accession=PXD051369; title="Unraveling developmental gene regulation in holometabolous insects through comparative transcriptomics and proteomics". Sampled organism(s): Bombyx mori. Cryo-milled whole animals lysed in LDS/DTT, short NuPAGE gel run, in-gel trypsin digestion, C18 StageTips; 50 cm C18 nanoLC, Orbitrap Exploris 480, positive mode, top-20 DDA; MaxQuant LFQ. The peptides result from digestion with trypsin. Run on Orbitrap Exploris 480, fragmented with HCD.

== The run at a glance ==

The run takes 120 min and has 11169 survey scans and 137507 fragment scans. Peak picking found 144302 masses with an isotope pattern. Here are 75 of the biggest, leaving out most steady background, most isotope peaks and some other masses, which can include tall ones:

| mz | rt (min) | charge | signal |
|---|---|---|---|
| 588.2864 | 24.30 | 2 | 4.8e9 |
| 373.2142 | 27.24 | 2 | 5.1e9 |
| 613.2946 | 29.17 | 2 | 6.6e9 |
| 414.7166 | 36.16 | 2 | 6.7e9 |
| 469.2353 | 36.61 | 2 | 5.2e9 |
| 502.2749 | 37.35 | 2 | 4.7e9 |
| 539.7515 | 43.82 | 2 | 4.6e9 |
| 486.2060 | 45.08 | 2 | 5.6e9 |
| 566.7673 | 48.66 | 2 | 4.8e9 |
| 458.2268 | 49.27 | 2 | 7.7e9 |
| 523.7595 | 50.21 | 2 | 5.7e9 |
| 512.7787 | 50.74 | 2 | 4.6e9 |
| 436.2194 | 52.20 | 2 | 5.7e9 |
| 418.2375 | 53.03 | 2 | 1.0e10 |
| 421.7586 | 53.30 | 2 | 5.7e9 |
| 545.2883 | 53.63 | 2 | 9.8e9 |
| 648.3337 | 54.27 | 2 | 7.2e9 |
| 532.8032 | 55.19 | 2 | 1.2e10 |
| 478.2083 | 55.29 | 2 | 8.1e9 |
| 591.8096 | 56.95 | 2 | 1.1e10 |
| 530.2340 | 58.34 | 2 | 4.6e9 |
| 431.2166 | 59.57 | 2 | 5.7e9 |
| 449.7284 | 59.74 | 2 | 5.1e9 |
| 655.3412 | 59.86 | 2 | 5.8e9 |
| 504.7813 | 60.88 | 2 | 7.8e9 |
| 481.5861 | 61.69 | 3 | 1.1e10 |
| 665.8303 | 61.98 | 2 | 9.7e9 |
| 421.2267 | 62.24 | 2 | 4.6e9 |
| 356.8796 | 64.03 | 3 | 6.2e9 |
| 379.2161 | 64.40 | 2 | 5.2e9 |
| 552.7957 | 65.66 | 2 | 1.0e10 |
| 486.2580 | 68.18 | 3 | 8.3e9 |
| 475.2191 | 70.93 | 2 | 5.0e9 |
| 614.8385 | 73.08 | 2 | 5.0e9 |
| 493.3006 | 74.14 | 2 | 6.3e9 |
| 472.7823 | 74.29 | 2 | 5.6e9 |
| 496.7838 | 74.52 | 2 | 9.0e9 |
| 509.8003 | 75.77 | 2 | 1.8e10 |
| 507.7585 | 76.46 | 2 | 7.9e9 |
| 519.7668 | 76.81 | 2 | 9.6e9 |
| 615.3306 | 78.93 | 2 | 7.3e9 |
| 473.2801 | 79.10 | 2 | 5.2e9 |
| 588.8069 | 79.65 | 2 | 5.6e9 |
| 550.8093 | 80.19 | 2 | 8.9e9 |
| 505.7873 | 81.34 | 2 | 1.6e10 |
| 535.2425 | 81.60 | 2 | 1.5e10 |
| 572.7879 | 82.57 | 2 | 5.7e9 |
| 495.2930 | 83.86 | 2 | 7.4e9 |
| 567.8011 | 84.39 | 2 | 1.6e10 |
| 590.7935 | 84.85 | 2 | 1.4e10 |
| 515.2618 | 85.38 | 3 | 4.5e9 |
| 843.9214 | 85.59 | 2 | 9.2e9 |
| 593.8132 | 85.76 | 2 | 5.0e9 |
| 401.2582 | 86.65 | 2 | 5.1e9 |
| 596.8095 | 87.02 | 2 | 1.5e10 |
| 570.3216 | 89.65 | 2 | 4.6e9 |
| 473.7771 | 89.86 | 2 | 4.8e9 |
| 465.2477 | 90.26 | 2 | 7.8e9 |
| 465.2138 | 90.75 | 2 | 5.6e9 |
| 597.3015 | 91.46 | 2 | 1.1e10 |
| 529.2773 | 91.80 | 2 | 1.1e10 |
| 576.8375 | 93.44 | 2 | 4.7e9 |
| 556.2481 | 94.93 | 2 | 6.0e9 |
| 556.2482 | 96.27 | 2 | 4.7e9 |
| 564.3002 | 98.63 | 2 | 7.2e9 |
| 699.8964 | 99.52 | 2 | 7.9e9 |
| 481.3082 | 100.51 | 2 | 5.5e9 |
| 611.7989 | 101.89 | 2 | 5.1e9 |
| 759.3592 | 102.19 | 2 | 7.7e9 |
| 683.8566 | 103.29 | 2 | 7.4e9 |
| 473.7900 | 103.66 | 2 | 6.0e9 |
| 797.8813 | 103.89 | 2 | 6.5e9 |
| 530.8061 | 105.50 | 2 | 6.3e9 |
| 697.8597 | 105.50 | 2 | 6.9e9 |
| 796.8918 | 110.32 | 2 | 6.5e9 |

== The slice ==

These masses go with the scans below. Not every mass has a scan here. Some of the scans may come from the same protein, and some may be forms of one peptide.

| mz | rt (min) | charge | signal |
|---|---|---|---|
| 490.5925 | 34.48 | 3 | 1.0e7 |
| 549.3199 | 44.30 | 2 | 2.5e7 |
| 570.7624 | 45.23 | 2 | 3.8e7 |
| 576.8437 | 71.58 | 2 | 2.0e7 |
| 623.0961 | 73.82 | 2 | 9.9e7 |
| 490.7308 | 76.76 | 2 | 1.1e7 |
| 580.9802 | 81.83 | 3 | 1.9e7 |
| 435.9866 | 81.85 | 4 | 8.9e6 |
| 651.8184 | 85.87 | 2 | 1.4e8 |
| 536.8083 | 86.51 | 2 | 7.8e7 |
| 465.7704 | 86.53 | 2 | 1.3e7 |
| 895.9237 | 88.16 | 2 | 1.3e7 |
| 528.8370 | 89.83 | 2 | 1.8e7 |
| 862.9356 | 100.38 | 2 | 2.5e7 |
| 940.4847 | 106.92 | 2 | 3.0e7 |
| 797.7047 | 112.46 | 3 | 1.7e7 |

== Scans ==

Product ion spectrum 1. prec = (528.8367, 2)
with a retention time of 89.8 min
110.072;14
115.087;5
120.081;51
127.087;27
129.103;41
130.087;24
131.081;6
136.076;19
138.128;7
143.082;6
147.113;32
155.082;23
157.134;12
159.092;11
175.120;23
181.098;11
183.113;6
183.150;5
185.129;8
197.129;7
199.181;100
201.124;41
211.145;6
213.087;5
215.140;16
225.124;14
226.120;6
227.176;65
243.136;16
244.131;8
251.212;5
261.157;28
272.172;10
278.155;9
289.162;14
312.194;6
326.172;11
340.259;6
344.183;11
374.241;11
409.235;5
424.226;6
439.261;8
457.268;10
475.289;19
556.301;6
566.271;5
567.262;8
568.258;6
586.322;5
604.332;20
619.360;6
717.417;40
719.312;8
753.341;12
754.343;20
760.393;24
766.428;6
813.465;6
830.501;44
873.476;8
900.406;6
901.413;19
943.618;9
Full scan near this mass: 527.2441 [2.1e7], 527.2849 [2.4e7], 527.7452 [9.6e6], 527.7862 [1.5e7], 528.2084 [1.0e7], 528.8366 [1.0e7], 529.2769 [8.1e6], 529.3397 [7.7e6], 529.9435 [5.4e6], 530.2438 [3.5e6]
Peak identities: y1 +K at 147.11, y2 +N at 261.16, y3 +L at 374.24, y4 +T at 475.29, y5 +E at 604.33, y6 +L at 717.42, y7 +I at 830.50, b2 +IL at 227.18, b3 +I at 340.26, y1-H2O at 129.10, y1-NH3 at 130.09, y2-NH3 at 244.13, y5-H2O at 586.32, a2 at 199.18, internal TL-H2O at 197.13, internal TL at 215.14, internal LE-H2O at 225.12, internal LE at 243.14, internal LET-H2O at 326.17, internal LET at 344.18, internal ILET at 457.27
Candidates, best first:
  ILILETLNK (confident)

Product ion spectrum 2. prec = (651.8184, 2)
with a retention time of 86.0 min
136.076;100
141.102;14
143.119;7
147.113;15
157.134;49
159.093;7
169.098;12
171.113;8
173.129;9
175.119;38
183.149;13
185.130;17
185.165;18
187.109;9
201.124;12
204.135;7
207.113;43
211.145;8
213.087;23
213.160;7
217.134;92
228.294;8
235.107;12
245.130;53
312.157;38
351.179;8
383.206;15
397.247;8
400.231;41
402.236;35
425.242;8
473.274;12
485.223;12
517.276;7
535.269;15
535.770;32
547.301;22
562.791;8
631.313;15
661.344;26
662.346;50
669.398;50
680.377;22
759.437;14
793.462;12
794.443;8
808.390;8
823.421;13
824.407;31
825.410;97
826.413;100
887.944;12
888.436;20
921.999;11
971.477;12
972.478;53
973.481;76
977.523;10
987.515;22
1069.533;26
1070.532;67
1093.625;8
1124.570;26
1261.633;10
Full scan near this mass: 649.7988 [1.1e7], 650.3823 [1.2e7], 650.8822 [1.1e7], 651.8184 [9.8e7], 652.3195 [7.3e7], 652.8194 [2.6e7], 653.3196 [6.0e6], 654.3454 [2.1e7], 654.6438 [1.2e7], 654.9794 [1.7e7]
Peak identities: y1 +R at 175.12, y4 +PGA at 400.23, y5 +F at 547.30, y6 +N at 661.34, y7 +Y at 824.41, y8 +F at 971.48, b2 +YA at 235.11, y4-NH3 at 383.21, a2 at 207.11, imm. Y at 136.08
Candidates, best first:
  YAPFYNFPGAR (confident)

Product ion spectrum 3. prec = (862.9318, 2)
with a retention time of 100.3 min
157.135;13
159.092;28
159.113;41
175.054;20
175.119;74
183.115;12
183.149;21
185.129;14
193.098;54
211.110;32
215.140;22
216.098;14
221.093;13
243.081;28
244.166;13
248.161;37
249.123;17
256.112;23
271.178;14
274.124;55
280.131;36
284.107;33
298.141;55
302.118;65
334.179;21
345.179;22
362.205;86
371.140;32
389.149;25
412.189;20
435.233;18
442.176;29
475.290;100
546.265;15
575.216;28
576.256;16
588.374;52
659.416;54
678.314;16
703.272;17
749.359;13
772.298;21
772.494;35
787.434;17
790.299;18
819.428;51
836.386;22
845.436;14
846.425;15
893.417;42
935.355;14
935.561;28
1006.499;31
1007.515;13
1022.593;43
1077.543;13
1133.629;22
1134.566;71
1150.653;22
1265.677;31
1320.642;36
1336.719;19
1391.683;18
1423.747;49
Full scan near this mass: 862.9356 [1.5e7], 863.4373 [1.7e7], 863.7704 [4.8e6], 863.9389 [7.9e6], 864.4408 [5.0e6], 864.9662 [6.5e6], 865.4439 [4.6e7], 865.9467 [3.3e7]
Peak identities: y1 +R at 175.12, y5 at 678.31, y6 +A at 749.36, y7 +S at 836.39, y8 +G at 893.42, y9 +L at 1006.50, y10 +A at 1077.54, y11 +G at 1134.57, y12 +W at 1320.64, y13 +A at 1391.68, b2 +YG at 221.09, b3 +I at 334.18, y2-NH3 at 271.18, a2 at 193.10, internal GSA at 216.10, imm. W at 159.09
Candidates, best first:
  YGIAWGALGSAETC(+57.02)LR (fairly confident)

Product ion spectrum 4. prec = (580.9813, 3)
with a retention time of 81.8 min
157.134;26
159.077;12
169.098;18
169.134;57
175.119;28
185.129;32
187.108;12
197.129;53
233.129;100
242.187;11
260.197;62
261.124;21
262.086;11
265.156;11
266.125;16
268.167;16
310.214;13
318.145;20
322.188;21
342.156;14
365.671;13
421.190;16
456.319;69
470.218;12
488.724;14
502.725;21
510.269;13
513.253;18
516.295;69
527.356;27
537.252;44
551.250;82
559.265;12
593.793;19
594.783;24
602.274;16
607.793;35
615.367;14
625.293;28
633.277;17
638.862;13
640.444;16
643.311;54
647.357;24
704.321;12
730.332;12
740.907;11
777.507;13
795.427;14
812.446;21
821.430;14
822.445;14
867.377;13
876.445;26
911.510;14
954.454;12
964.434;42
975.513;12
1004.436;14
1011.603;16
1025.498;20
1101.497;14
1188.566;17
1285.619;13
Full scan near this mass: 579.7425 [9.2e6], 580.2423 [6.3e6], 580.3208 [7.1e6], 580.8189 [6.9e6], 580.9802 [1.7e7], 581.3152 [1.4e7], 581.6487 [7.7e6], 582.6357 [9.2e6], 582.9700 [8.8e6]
Peak identities: y2 +IK at 260.20, y4 +PV at 456.32, y5 +A at 527.36, y6 +L at 640.44, y7 +H at 777.51, y9 +YA at 1011.60, y11^2+ +HQ at 638.86, y13^2+ +GF at 740.91, y14^2+ +Y at 822.45, b2 +PY at 261.12, b3 +G at 318.15, b5 +FH at 602.27, b6 +Q at 730.33, b6^2+ at 365.67, b8 +YA at 964.43, b9 +H at 1101.50, b9^2+ at 551.25, b10^2+ +L at 607.79, b11 +A at 1285.62, b11^2+ at 643.31, y2-H2O at 242.19, a2 at 233.13, internal LA-CO at 157.13, internal AP at 169.10, internal PV-CO at 169.13, internal LA at 185.13, internal PV at 197.13, internal HQ at 266.13, internal APV at 268.17, internal PVI at 310.21, internal AHL at 322.19, internal GFH at 342.16, internal GFHQ at 470.22
Candidates, best first:
  PYGFHQYAHLAPVIK (confident)

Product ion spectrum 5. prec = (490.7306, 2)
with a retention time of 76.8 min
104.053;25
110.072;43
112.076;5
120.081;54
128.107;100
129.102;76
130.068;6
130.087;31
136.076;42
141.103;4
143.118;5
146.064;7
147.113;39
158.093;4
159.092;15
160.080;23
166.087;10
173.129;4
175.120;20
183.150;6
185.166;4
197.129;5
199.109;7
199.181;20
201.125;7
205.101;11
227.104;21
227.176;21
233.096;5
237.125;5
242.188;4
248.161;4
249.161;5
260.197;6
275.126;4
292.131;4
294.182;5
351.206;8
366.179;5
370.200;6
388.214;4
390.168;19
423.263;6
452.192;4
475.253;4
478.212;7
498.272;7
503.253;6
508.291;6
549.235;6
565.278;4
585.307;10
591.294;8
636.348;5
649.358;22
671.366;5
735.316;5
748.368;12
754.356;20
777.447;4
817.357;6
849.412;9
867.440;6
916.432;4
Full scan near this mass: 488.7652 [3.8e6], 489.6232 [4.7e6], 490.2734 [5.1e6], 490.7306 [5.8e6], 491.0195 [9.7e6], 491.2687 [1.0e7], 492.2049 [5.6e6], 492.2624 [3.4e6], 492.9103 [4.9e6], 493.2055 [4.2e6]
Peak identities: y1 +K at 147.11, y2 +F at 294.18, y3 +G at 351.21, y4 +F at 498.27, y5 +S at 585.31, y6 +Y at 748.37, y7 +T at 849.41, b2 +MT at 233.10, y1-H2O at 129.10, y1-NH3 at 130.09, a2 at 205.10, internal SFG at 292.13, imm. M at 104.05, imm. F at 120.08, imm. Y at 136.08
Candidates, best first:
  MTYSFGFK (confident)

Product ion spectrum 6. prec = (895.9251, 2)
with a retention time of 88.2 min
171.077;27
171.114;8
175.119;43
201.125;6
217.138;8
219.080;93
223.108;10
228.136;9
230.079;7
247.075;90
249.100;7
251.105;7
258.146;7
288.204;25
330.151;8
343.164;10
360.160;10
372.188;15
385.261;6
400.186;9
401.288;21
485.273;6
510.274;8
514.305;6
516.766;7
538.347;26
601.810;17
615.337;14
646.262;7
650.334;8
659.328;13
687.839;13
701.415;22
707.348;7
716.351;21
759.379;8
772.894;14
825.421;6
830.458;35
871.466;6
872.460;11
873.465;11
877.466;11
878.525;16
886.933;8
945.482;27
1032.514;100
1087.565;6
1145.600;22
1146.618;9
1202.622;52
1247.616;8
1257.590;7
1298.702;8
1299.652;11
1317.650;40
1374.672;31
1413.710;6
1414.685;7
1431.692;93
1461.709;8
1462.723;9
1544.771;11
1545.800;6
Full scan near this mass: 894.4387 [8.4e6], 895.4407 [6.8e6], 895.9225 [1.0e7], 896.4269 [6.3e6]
Peak identities: y1 +R at 175.12, y2 +I at 288.20, y3 +I at 401.29, y4 +H at 538.35, y5 +Y at 701.42, y6 +E at 830.46, y7 +D at 945.48, y8 +S at 1032.51, y8^2+ at 516.77, y9 +I at 1145.60, y10 +G at 1202.62, y10^2+ at 601.81, y11 +N(+0.98) at 1317.65, y11^2+ at 659.33, y12 +G at 1374.67, y12^2+ at 687.84, y13 +G at 1431.69, y13^2+ at 716.35, y14 +L at 1544.77, y14^2+ at 772.89, b2 +DM at 247.08, b3 +L at 360.16, y13-H2O^2+ at 707.35, a2 at 219.08, internal LG at 171.11, internal IS at 201.13, internal LGG at 228.14, internal GGN(+0.98) at 230.08, internal GIS at 258.15, internal LGGN(+0.98) at 343.16
Candidates, best first:
  DMLGGN(+0.98)GISDEYHIIR (confident)

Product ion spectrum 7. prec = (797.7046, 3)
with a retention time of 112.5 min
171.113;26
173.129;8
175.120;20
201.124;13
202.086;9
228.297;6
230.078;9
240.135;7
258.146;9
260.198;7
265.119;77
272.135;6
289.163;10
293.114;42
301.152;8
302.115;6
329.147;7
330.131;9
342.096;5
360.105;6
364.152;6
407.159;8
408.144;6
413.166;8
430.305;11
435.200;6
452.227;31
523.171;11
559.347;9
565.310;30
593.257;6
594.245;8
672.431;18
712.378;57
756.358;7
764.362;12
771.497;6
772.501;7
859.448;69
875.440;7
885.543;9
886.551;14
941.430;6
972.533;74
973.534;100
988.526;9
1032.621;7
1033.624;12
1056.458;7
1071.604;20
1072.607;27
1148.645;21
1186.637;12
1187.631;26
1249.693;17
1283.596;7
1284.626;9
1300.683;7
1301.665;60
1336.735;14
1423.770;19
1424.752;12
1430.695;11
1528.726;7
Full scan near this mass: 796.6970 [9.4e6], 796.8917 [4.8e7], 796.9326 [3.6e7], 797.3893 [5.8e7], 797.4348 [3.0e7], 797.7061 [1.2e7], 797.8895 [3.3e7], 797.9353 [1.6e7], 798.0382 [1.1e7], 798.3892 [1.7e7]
Peak identities: y6 at 756.36, y8 +GQ at 941.43, y9 +D at 1056.46, y11 +NL at 1283.60, y13^2+ +PF at 764.36, b2 +VT at 201.12, y2-H2O at 258.15, a2 at 173.13
Candidates, best first:
  VTFDWVDPFNLDGQLHDDEK isolated at M+1 (fairly confident)

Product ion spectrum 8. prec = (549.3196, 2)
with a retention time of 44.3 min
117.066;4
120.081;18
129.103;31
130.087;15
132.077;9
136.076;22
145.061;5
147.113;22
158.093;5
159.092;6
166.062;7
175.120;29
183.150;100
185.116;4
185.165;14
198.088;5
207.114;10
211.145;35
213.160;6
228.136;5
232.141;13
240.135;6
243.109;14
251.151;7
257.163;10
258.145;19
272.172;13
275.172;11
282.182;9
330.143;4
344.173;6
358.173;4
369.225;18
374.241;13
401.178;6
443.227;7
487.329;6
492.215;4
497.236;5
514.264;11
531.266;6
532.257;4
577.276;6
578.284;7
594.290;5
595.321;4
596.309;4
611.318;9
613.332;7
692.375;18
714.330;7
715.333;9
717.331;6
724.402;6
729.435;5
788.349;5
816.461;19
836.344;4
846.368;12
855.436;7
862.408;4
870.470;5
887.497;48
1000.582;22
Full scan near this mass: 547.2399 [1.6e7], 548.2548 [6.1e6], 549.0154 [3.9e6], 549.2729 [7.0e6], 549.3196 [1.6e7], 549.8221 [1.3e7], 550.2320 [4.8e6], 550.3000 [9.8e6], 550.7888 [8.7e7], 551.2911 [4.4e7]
Peak identities: y1 +K at 147.11, y2 +Q at 275.17, y3 +V at 374.24, y4 +L at 487.33, y6 +NQ at 729.44, y7 +S at 816.46, y8 +A at 887.50, y9 +L at 1000.58, b2 +PL at 211.15, b3 +A at 282.18, b6 +SNQ at 611.32, b7 +L at 724.40, y1-H2O at 129.10, y1-NH3 at 130.09, y2-H2O at 257.16, y2-NH3 at 258.15, y8-NH3 at 870.47, b6-NH3 at 594.29, a2 at 183.15, internal LV-CO at 185.17, internal LV at 213.16, internal VQ at 228.14, internal NQ at 243.11, internal SNQ at 330.14, internal ASNQ at 401.18, internal SNQL at 443.23
Candidates, best first:
  PLASNQLVQK (confident)

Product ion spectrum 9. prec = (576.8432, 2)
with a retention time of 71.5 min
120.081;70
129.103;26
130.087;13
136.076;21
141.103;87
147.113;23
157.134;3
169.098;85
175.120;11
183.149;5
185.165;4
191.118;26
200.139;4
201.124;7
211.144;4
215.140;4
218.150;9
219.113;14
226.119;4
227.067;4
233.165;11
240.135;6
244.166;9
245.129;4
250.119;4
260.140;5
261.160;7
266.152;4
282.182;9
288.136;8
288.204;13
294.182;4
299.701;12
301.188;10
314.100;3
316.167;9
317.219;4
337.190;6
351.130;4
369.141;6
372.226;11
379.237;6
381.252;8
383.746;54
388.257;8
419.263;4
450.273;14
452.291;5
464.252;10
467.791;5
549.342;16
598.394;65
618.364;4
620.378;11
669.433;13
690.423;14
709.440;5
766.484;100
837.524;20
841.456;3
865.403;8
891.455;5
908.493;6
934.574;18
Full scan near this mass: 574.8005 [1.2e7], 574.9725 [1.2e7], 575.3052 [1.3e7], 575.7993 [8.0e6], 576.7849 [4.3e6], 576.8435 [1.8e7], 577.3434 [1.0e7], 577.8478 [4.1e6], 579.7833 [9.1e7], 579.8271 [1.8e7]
Peak identities: y1 +K at 147.11, y2 +A at 218.15, y3 +V at 317.22, y4 +A at 388.26, y6 +PI at 598.39, y6^2+ at 299.70, y7 +A at 669.43, y8 +P at 766.48, y8^2+ at 383.75, y9 +A at 837.52, y9^2+ at 419.26, y10 +P at 934.57, y10^2+ at 467.79, b2 +FA at 219.11, b3 +P at 316.17, y1-H2O at 129.10, y1-NH3 at 130.09, y2-H2O at 200.14, y2-NH3 at 201.12, a2 at 191.12, internal AP-CO at 141.10, internal AP at 169.10, internal PI-CO at 183.15, internal PI at 211.14, internal APA at 240.14, internal PAP at 266.15, internal API at 282.18, internal APAP at 337.19, internal PAPI at 379.24, internal PIAV at 381.25, internal PAPIA at 450.27, internal PIAVA at 452.29, internal PAPIAV at 549.34, imm. F at 120.08
Candidates, best first:
  FAPAPAPIAVAK (confident)

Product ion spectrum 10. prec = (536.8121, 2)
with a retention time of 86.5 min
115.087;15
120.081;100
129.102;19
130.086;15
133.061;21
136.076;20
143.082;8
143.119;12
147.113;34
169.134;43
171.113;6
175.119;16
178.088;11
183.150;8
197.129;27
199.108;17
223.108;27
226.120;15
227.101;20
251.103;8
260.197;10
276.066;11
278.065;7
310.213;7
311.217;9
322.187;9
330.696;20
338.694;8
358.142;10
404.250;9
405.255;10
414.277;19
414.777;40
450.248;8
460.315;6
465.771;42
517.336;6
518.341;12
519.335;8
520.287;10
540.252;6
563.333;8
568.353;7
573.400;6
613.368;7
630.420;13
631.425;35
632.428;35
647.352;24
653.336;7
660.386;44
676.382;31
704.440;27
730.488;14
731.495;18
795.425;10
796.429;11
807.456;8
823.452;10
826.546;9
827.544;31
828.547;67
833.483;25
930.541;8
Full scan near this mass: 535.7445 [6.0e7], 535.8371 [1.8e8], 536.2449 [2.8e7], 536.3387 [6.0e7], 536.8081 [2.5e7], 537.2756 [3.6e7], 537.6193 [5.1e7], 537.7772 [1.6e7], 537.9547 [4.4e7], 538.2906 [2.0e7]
Peak identities: y1 +K at 147.11, y2 +I at 260.20, y4 +SL at 460.32, y5 +I at 573.40, y6 +M at 704.44, y7 +E at 833.48, y8 +P at 930.54, y8^2+ at 465.77, b2 +AA at 143.08, y1-H2O at 129.10, y1-NH3 at 130.09, a2 at 115.09
Candidates, best first:
  AAPEMISLIK (fairly confident)

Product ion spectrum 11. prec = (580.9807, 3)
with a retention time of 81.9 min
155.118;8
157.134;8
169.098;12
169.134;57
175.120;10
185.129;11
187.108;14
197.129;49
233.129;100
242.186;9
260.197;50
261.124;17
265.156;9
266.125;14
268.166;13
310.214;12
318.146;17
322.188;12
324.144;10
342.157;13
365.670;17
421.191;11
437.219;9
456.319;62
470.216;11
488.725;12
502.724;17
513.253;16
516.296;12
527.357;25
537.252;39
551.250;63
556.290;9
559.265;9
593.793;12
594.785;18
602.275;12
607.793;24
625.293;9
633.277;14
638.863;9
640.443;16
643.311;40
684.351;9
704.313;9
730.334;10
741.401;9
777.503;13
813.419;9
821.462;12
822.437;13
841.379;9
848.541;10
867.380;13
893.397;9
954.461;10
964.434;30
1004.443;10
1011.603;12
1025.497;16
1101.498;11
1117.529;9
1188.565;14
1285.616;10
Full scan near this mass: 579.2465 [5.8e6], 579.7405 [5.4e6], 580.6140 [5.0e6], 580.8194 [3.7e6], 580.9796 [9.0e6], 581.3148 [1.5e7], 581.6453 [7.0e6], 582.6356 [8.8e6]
Same precursor as scan 4 and at about the same time. The peaks in common include that scan's y2, y4, y5, y6, y7, y9, y11^2+ and y14^2+.
Peak identities: y2 +IK at 260.20, y4 +PV at 456.32, y5 +A at 527.36, y6 +L at 640.44, y7 +H at 777.50, y8 +A at 848.54, y9 +Y at 1011.60, y11^2+ +HQ at 638.86, y14^2+ +YGF at 822.44, b2 +PY at 261.12, b3 +G at 318.15, b5 +FH at 602.28, b6 +Q at 730.33, b6^2+ at 365.67, b7 +Y at 893.40, b8 +A at 964.43, b9 +H at 1101.50, b9^2+ at 551.25, b10^2+ +L at 607.79, b11 +A at 1285.62, b11^2+ at 643.31, y2-H2O at 242.19, a2 at 233.13, internal LA-CO at 157.13, internal AP at 169.10, internal PV-CO at 169.13, internal LA at 185.13, internal PV at 197.13, internal HQ at 266.13, internal APV at 268.17, internal PVI at 310.21, internal AHL at 322.19, internal GFH at 342.16, internal GFHQ at 470.22
Candidates, best first:
  PYGFHQYAHLAPVIK (confident)

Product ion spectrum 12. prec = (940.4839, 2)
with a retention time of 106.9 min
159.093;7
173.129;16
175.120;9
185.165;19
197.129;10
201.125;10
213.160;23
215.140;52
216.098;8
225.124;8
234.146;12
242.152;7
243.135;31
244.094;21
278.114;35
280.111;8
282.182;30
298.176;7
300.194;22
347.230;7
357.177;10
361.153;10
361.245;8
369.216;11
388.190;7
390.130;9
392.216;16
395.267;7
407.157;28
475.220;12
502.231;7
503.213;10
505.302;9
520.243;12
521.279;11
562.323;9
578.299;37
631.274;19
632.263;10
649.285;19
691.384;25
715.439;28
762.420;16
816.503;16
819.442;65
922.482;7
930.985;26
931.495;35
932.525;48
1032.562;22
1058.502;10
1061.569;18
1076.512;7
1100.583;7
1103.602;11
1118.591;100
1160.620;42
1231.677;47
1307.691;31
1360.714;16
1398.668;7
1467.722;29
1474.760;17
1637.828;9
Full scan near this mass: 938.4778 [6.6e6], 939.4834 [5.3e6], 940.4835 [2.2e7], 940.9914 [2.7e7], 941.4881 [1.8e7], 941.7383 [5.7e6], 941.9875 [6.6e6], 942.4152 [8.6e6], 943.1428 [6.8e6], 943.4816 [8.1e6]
Peak identities: y3 +TIK at 361.25, y4 +C(+57.02) at 521.28, y5 +G at 578.30, y6 +L at 691.38, y7 +A at 762.42, y8 +G at 819.44, y9 +L at 932.53, y10 +E at 1061.57, y11 +G at 1118.59, y12 +L at 1231.68, y13 +E at 1360.71, y14 +N at 1474.76, y15 +Y at 1637.83, b2 +EI at 243.14, b4 +YN at 520.24, b5 +E at 649.29, y11-H2O at 1100.58, b2-H2O at 225.12, b3-H2O at 388.19, b4-H2O at 502.23, b4-NH3 at 503.21, b5-H2O at 631.27, b5-NH3 at 632.26, a2 at 215.14, internal NE-CO at 216.10, internal LGA at 242.15, internal NE at 244.09, internal YN at 278.11, internal NEL at 357.18, internal YNE at 407.16
Candidates, best first:
  EIYNELGELGALGC(+57.02)TIK (fairly confident)
Likely interfering peptide: VLSIC(+57.02)FGATDTPLLSGTK, 2+, precursor 940.49. Ions: b2 at 213.16, b3 at 300.19, y4 at 392.22, y5 at 505.30, y7 at 715.44, y10 at 1032.56, y11 at 1103.60, y12 at 1160.62, y13 at 1307.69, y14 at 1467.72

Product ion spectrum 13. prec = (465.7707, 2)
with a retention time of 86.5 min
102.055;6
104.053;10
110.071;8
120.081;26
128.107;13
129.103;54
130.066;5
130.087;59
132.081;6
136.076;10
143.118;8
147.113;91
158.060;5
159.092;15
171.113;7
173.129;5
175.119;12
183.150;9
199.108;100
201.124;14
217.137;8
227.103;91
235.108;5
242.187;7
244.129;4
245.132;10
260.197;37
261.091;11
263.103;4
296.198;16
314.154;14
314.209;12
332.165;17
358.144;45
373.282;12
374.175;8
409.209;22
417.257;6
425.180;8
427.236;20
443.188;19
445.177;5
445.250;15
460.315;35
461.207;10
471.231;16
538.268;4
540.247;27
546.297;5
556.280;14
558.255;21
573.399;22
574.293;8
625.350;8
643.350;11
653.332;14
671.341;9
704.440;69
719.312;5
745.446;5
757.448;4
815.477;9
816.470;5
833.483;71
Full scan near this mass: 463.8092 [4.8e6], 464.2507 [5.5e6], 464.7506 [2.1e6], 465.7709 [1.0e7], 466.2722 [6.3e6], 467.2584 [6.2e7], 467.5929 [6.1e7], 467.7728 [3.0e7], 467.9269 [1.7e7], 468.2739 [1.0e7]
Compared with scan 10, this peptide measures about 142.08 Da lighter. The two peak together, so the shorter may have broken off the longer in the ion source. Recurring here: scan 10's y1, y2, y4, y5, y6 and y7.
Peak identities: y1 +K at 147.11, y2 +I at 260.20, y3 +L at 373.28, y4 +S at 460.32, y5 +I at 573.40, y6 +M at 704.44, y7 +E at 833.48, b2 +PE at 227.10, b3 +M at 358.14, b4 +I at 471.23, b5 +S at 558.26, b6 +L at 671.34, y1-H2O at 129.10, y1-NH3 at 130.09, y2-H2O at 242.19, y7-H2O at 815.48, b5-H2O at 540.25, b6-H2O at 653.33, a2 at 199.11, a6 at 643.35, internal IS-CO at 173.13, internal IS at 201.12, internal MI-CO at 217.14, internal MI at 245.13, internal EM at 261.09, internal ISL-H2O at 296.20, internal MIS-H2O at 314.15, internal ISL at 314.21, internal MIS at 332.17, internal EMI at 374.18, internal MISL at 445.25, internal EMIS at 461.21, imm. E at 102.06, imm. M at 104.05
Candidates, best first:
  PEMISLIK (confident)

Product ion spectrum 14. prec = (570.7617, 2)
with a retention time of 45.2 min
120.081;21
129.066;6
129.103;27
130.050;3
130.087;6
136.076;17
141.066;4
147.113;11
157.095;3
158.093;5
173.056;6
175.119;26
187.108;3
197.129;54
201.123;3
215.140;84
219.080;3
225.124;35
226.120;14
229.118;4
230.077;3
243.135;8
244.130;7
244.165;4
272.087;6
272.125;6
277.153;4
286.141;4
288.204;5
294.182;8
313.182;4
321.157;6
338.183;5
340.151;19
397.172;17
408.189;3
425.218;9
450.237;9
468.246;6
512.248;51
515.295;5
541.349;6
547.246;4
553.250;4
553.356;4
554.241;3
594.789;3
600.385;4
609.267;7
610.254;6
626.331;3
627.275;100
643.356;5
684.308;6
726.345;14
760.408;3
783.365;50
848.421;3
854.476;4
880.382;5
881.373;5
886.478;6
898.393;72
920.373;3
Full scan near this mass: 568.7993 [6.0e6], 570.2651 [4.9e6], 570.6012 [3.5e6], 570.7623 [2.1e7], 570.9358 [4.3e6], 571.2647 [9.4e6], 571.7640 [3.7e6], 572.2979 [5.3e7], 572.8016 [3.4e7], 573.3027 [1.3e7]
Peak identities: y1 +R at 175.12, y2 +Y at 338.18, y3 +S at 425.22, y4 +S at 512.25, y5 +D at 627.28, y6 +V at 726.35, y7 +G at 783.37, y8 +D at 898.39, b2 +EL at 243.14, y1-NH3 at 158.09, y2-NH3 at 321.16, y3-NH3 at 408.19, y5-H2O at 609.27, y5-NH3 at 610.25, y8-H2O at 880.38, y8-NH3 at 881.37, b2-H2O at 225.12, b3-H2O at 340.15, b4-H2O at 397.17, a2 at 215.14, internal DG at 173.06, internal LD-CO at 201.12, internal LD at 229.12, internal DGV at 272.13, internal LDG at 286.14, imm. Y at 136.08
Candidates, best first:
  ELDGVDSSYR (confident)

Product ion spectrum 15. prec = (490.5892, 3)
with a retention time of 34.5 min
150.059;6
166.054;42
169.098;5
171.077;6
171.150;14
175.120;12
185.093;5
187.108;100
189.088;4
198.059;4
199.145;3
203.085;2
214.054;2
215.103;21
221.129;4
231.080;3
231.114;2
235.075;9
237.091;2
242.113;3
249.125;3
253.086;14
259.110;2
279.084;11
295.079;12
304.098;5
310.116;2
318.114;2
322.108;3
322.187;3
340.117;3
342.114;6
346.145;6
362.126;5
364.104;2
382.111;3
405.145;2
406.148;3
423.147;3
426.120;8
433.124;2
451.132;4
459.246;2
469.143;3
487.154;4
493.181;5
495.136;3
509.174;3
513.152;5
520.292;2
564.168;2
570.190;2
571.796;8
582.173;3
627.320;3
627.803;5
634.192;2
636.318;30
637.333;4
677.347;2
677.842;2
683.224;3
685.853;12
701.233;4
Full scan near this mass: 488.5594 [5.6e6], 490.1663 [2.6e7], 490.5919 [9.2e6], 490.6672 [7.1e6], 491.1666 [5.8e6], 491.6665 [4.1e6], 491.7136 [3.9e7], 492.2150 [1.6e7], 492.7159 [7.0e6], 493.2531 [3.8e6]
Peak identities: y1 +R at 175.12, y3 +FH at 459.25, y9^2+ at 571.80, y10^2+ +E at 636.32, y11^2+ +V at 685.85, b2 +VV at 199.15, y10-NH3^2+ at 627.80, a2 at 171.15
Candidates, best first:
  VVEANRNEVFHR (fairly confident)

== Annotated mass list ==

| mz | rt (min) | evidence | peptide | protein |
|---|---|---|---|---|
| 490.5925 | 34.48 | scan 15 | VVEANRNEVFHR | glutaryl-CoA dehydrogenase (ETF) (A0A8R2AUB7) |
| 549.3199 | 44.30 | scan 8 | PLASNQLVQK | glutaryl-CoA dehydrogenase (ETF) (A0A8R2AUB7) |
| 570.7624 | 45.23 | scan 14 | ELDGVDSSYR | glutaryl-CoA dehydrogenase (ETF) (A0A8R2AUB7) |
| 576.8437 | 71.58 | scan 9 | FAPAPAPIAVAK | BmorCPH20 |
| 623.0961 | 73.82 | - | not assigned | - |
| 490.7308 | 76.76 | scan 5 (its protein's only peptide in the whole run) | MTYSFGFK | Uncharacterized protein (A0A8R2QZA9) (rests on one peptide) |
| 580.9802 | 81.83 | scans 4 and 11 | PYGFHQYAHLAPVIK | BmorCPH20 |
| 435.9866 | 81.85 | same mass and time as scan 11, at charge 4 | PYGFHQYAHLAPVIK | BmorCPH20 |
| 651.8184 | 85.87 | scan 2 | YAPFYNFPGAR | BmorCPH20 |
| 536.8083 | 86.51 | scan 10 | AAPEMISLIK | glutaryl-CoA dehydrogenase (ETF) (A0A8R2AUB7) |
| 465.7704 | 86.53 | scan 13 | PEMISLIK | glutaryl-CoA dehydrogenase (ETF) (A0A8R2AUB7) |
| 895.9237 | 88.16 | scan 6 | DMLGGN(+0.98)GISDEYHIIR | glutaryl-CoA dehydrogenase (ETF) (A0A8R2AUB7) |
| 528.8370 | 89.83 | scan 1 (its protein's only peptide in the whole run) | ILILETLNK | Protein HGH1 homolog (A0A8R1WJC4) (rests on one peptide) |
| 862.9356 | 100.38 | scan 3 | YGIAWGALGSAETC(+57.02)LR | glutaryl-CoA dehydrogenase (ETF) (A0A8R2AUB7) |
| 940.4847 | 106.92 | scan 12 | EIYNELGELGALGC(+57.02)TIK | glutaryl-CoA dehydrogenase (ETF) (A0A8R2AUB7) |
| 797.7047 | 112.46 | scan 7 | VTFDWVDPFNLDGQLHDDEK isolated at M+1 | glutaryl-CoA dehydrogenase (ETF) (A0A8R2AUB7) |

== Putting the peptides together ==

- Scans 2, 4, 9 and 11: 3 peptides of Putative cuticle protein (BmorCPH20, C0H6H6). These scans cover residues 37-47, 175-186 and 189-203 of its 207 residues.
- Scans 3, 6, 7, 8, 10, 12, 13, 14 and 15: 9 peptides of glutaryl-CoA dehydrogenase (ETF) (A0A8R2AUB7). These scans cover residues 32-51, 69-97, 115-124, 283-298, 313-322, 350-359 and 375-390 of its 423 residues.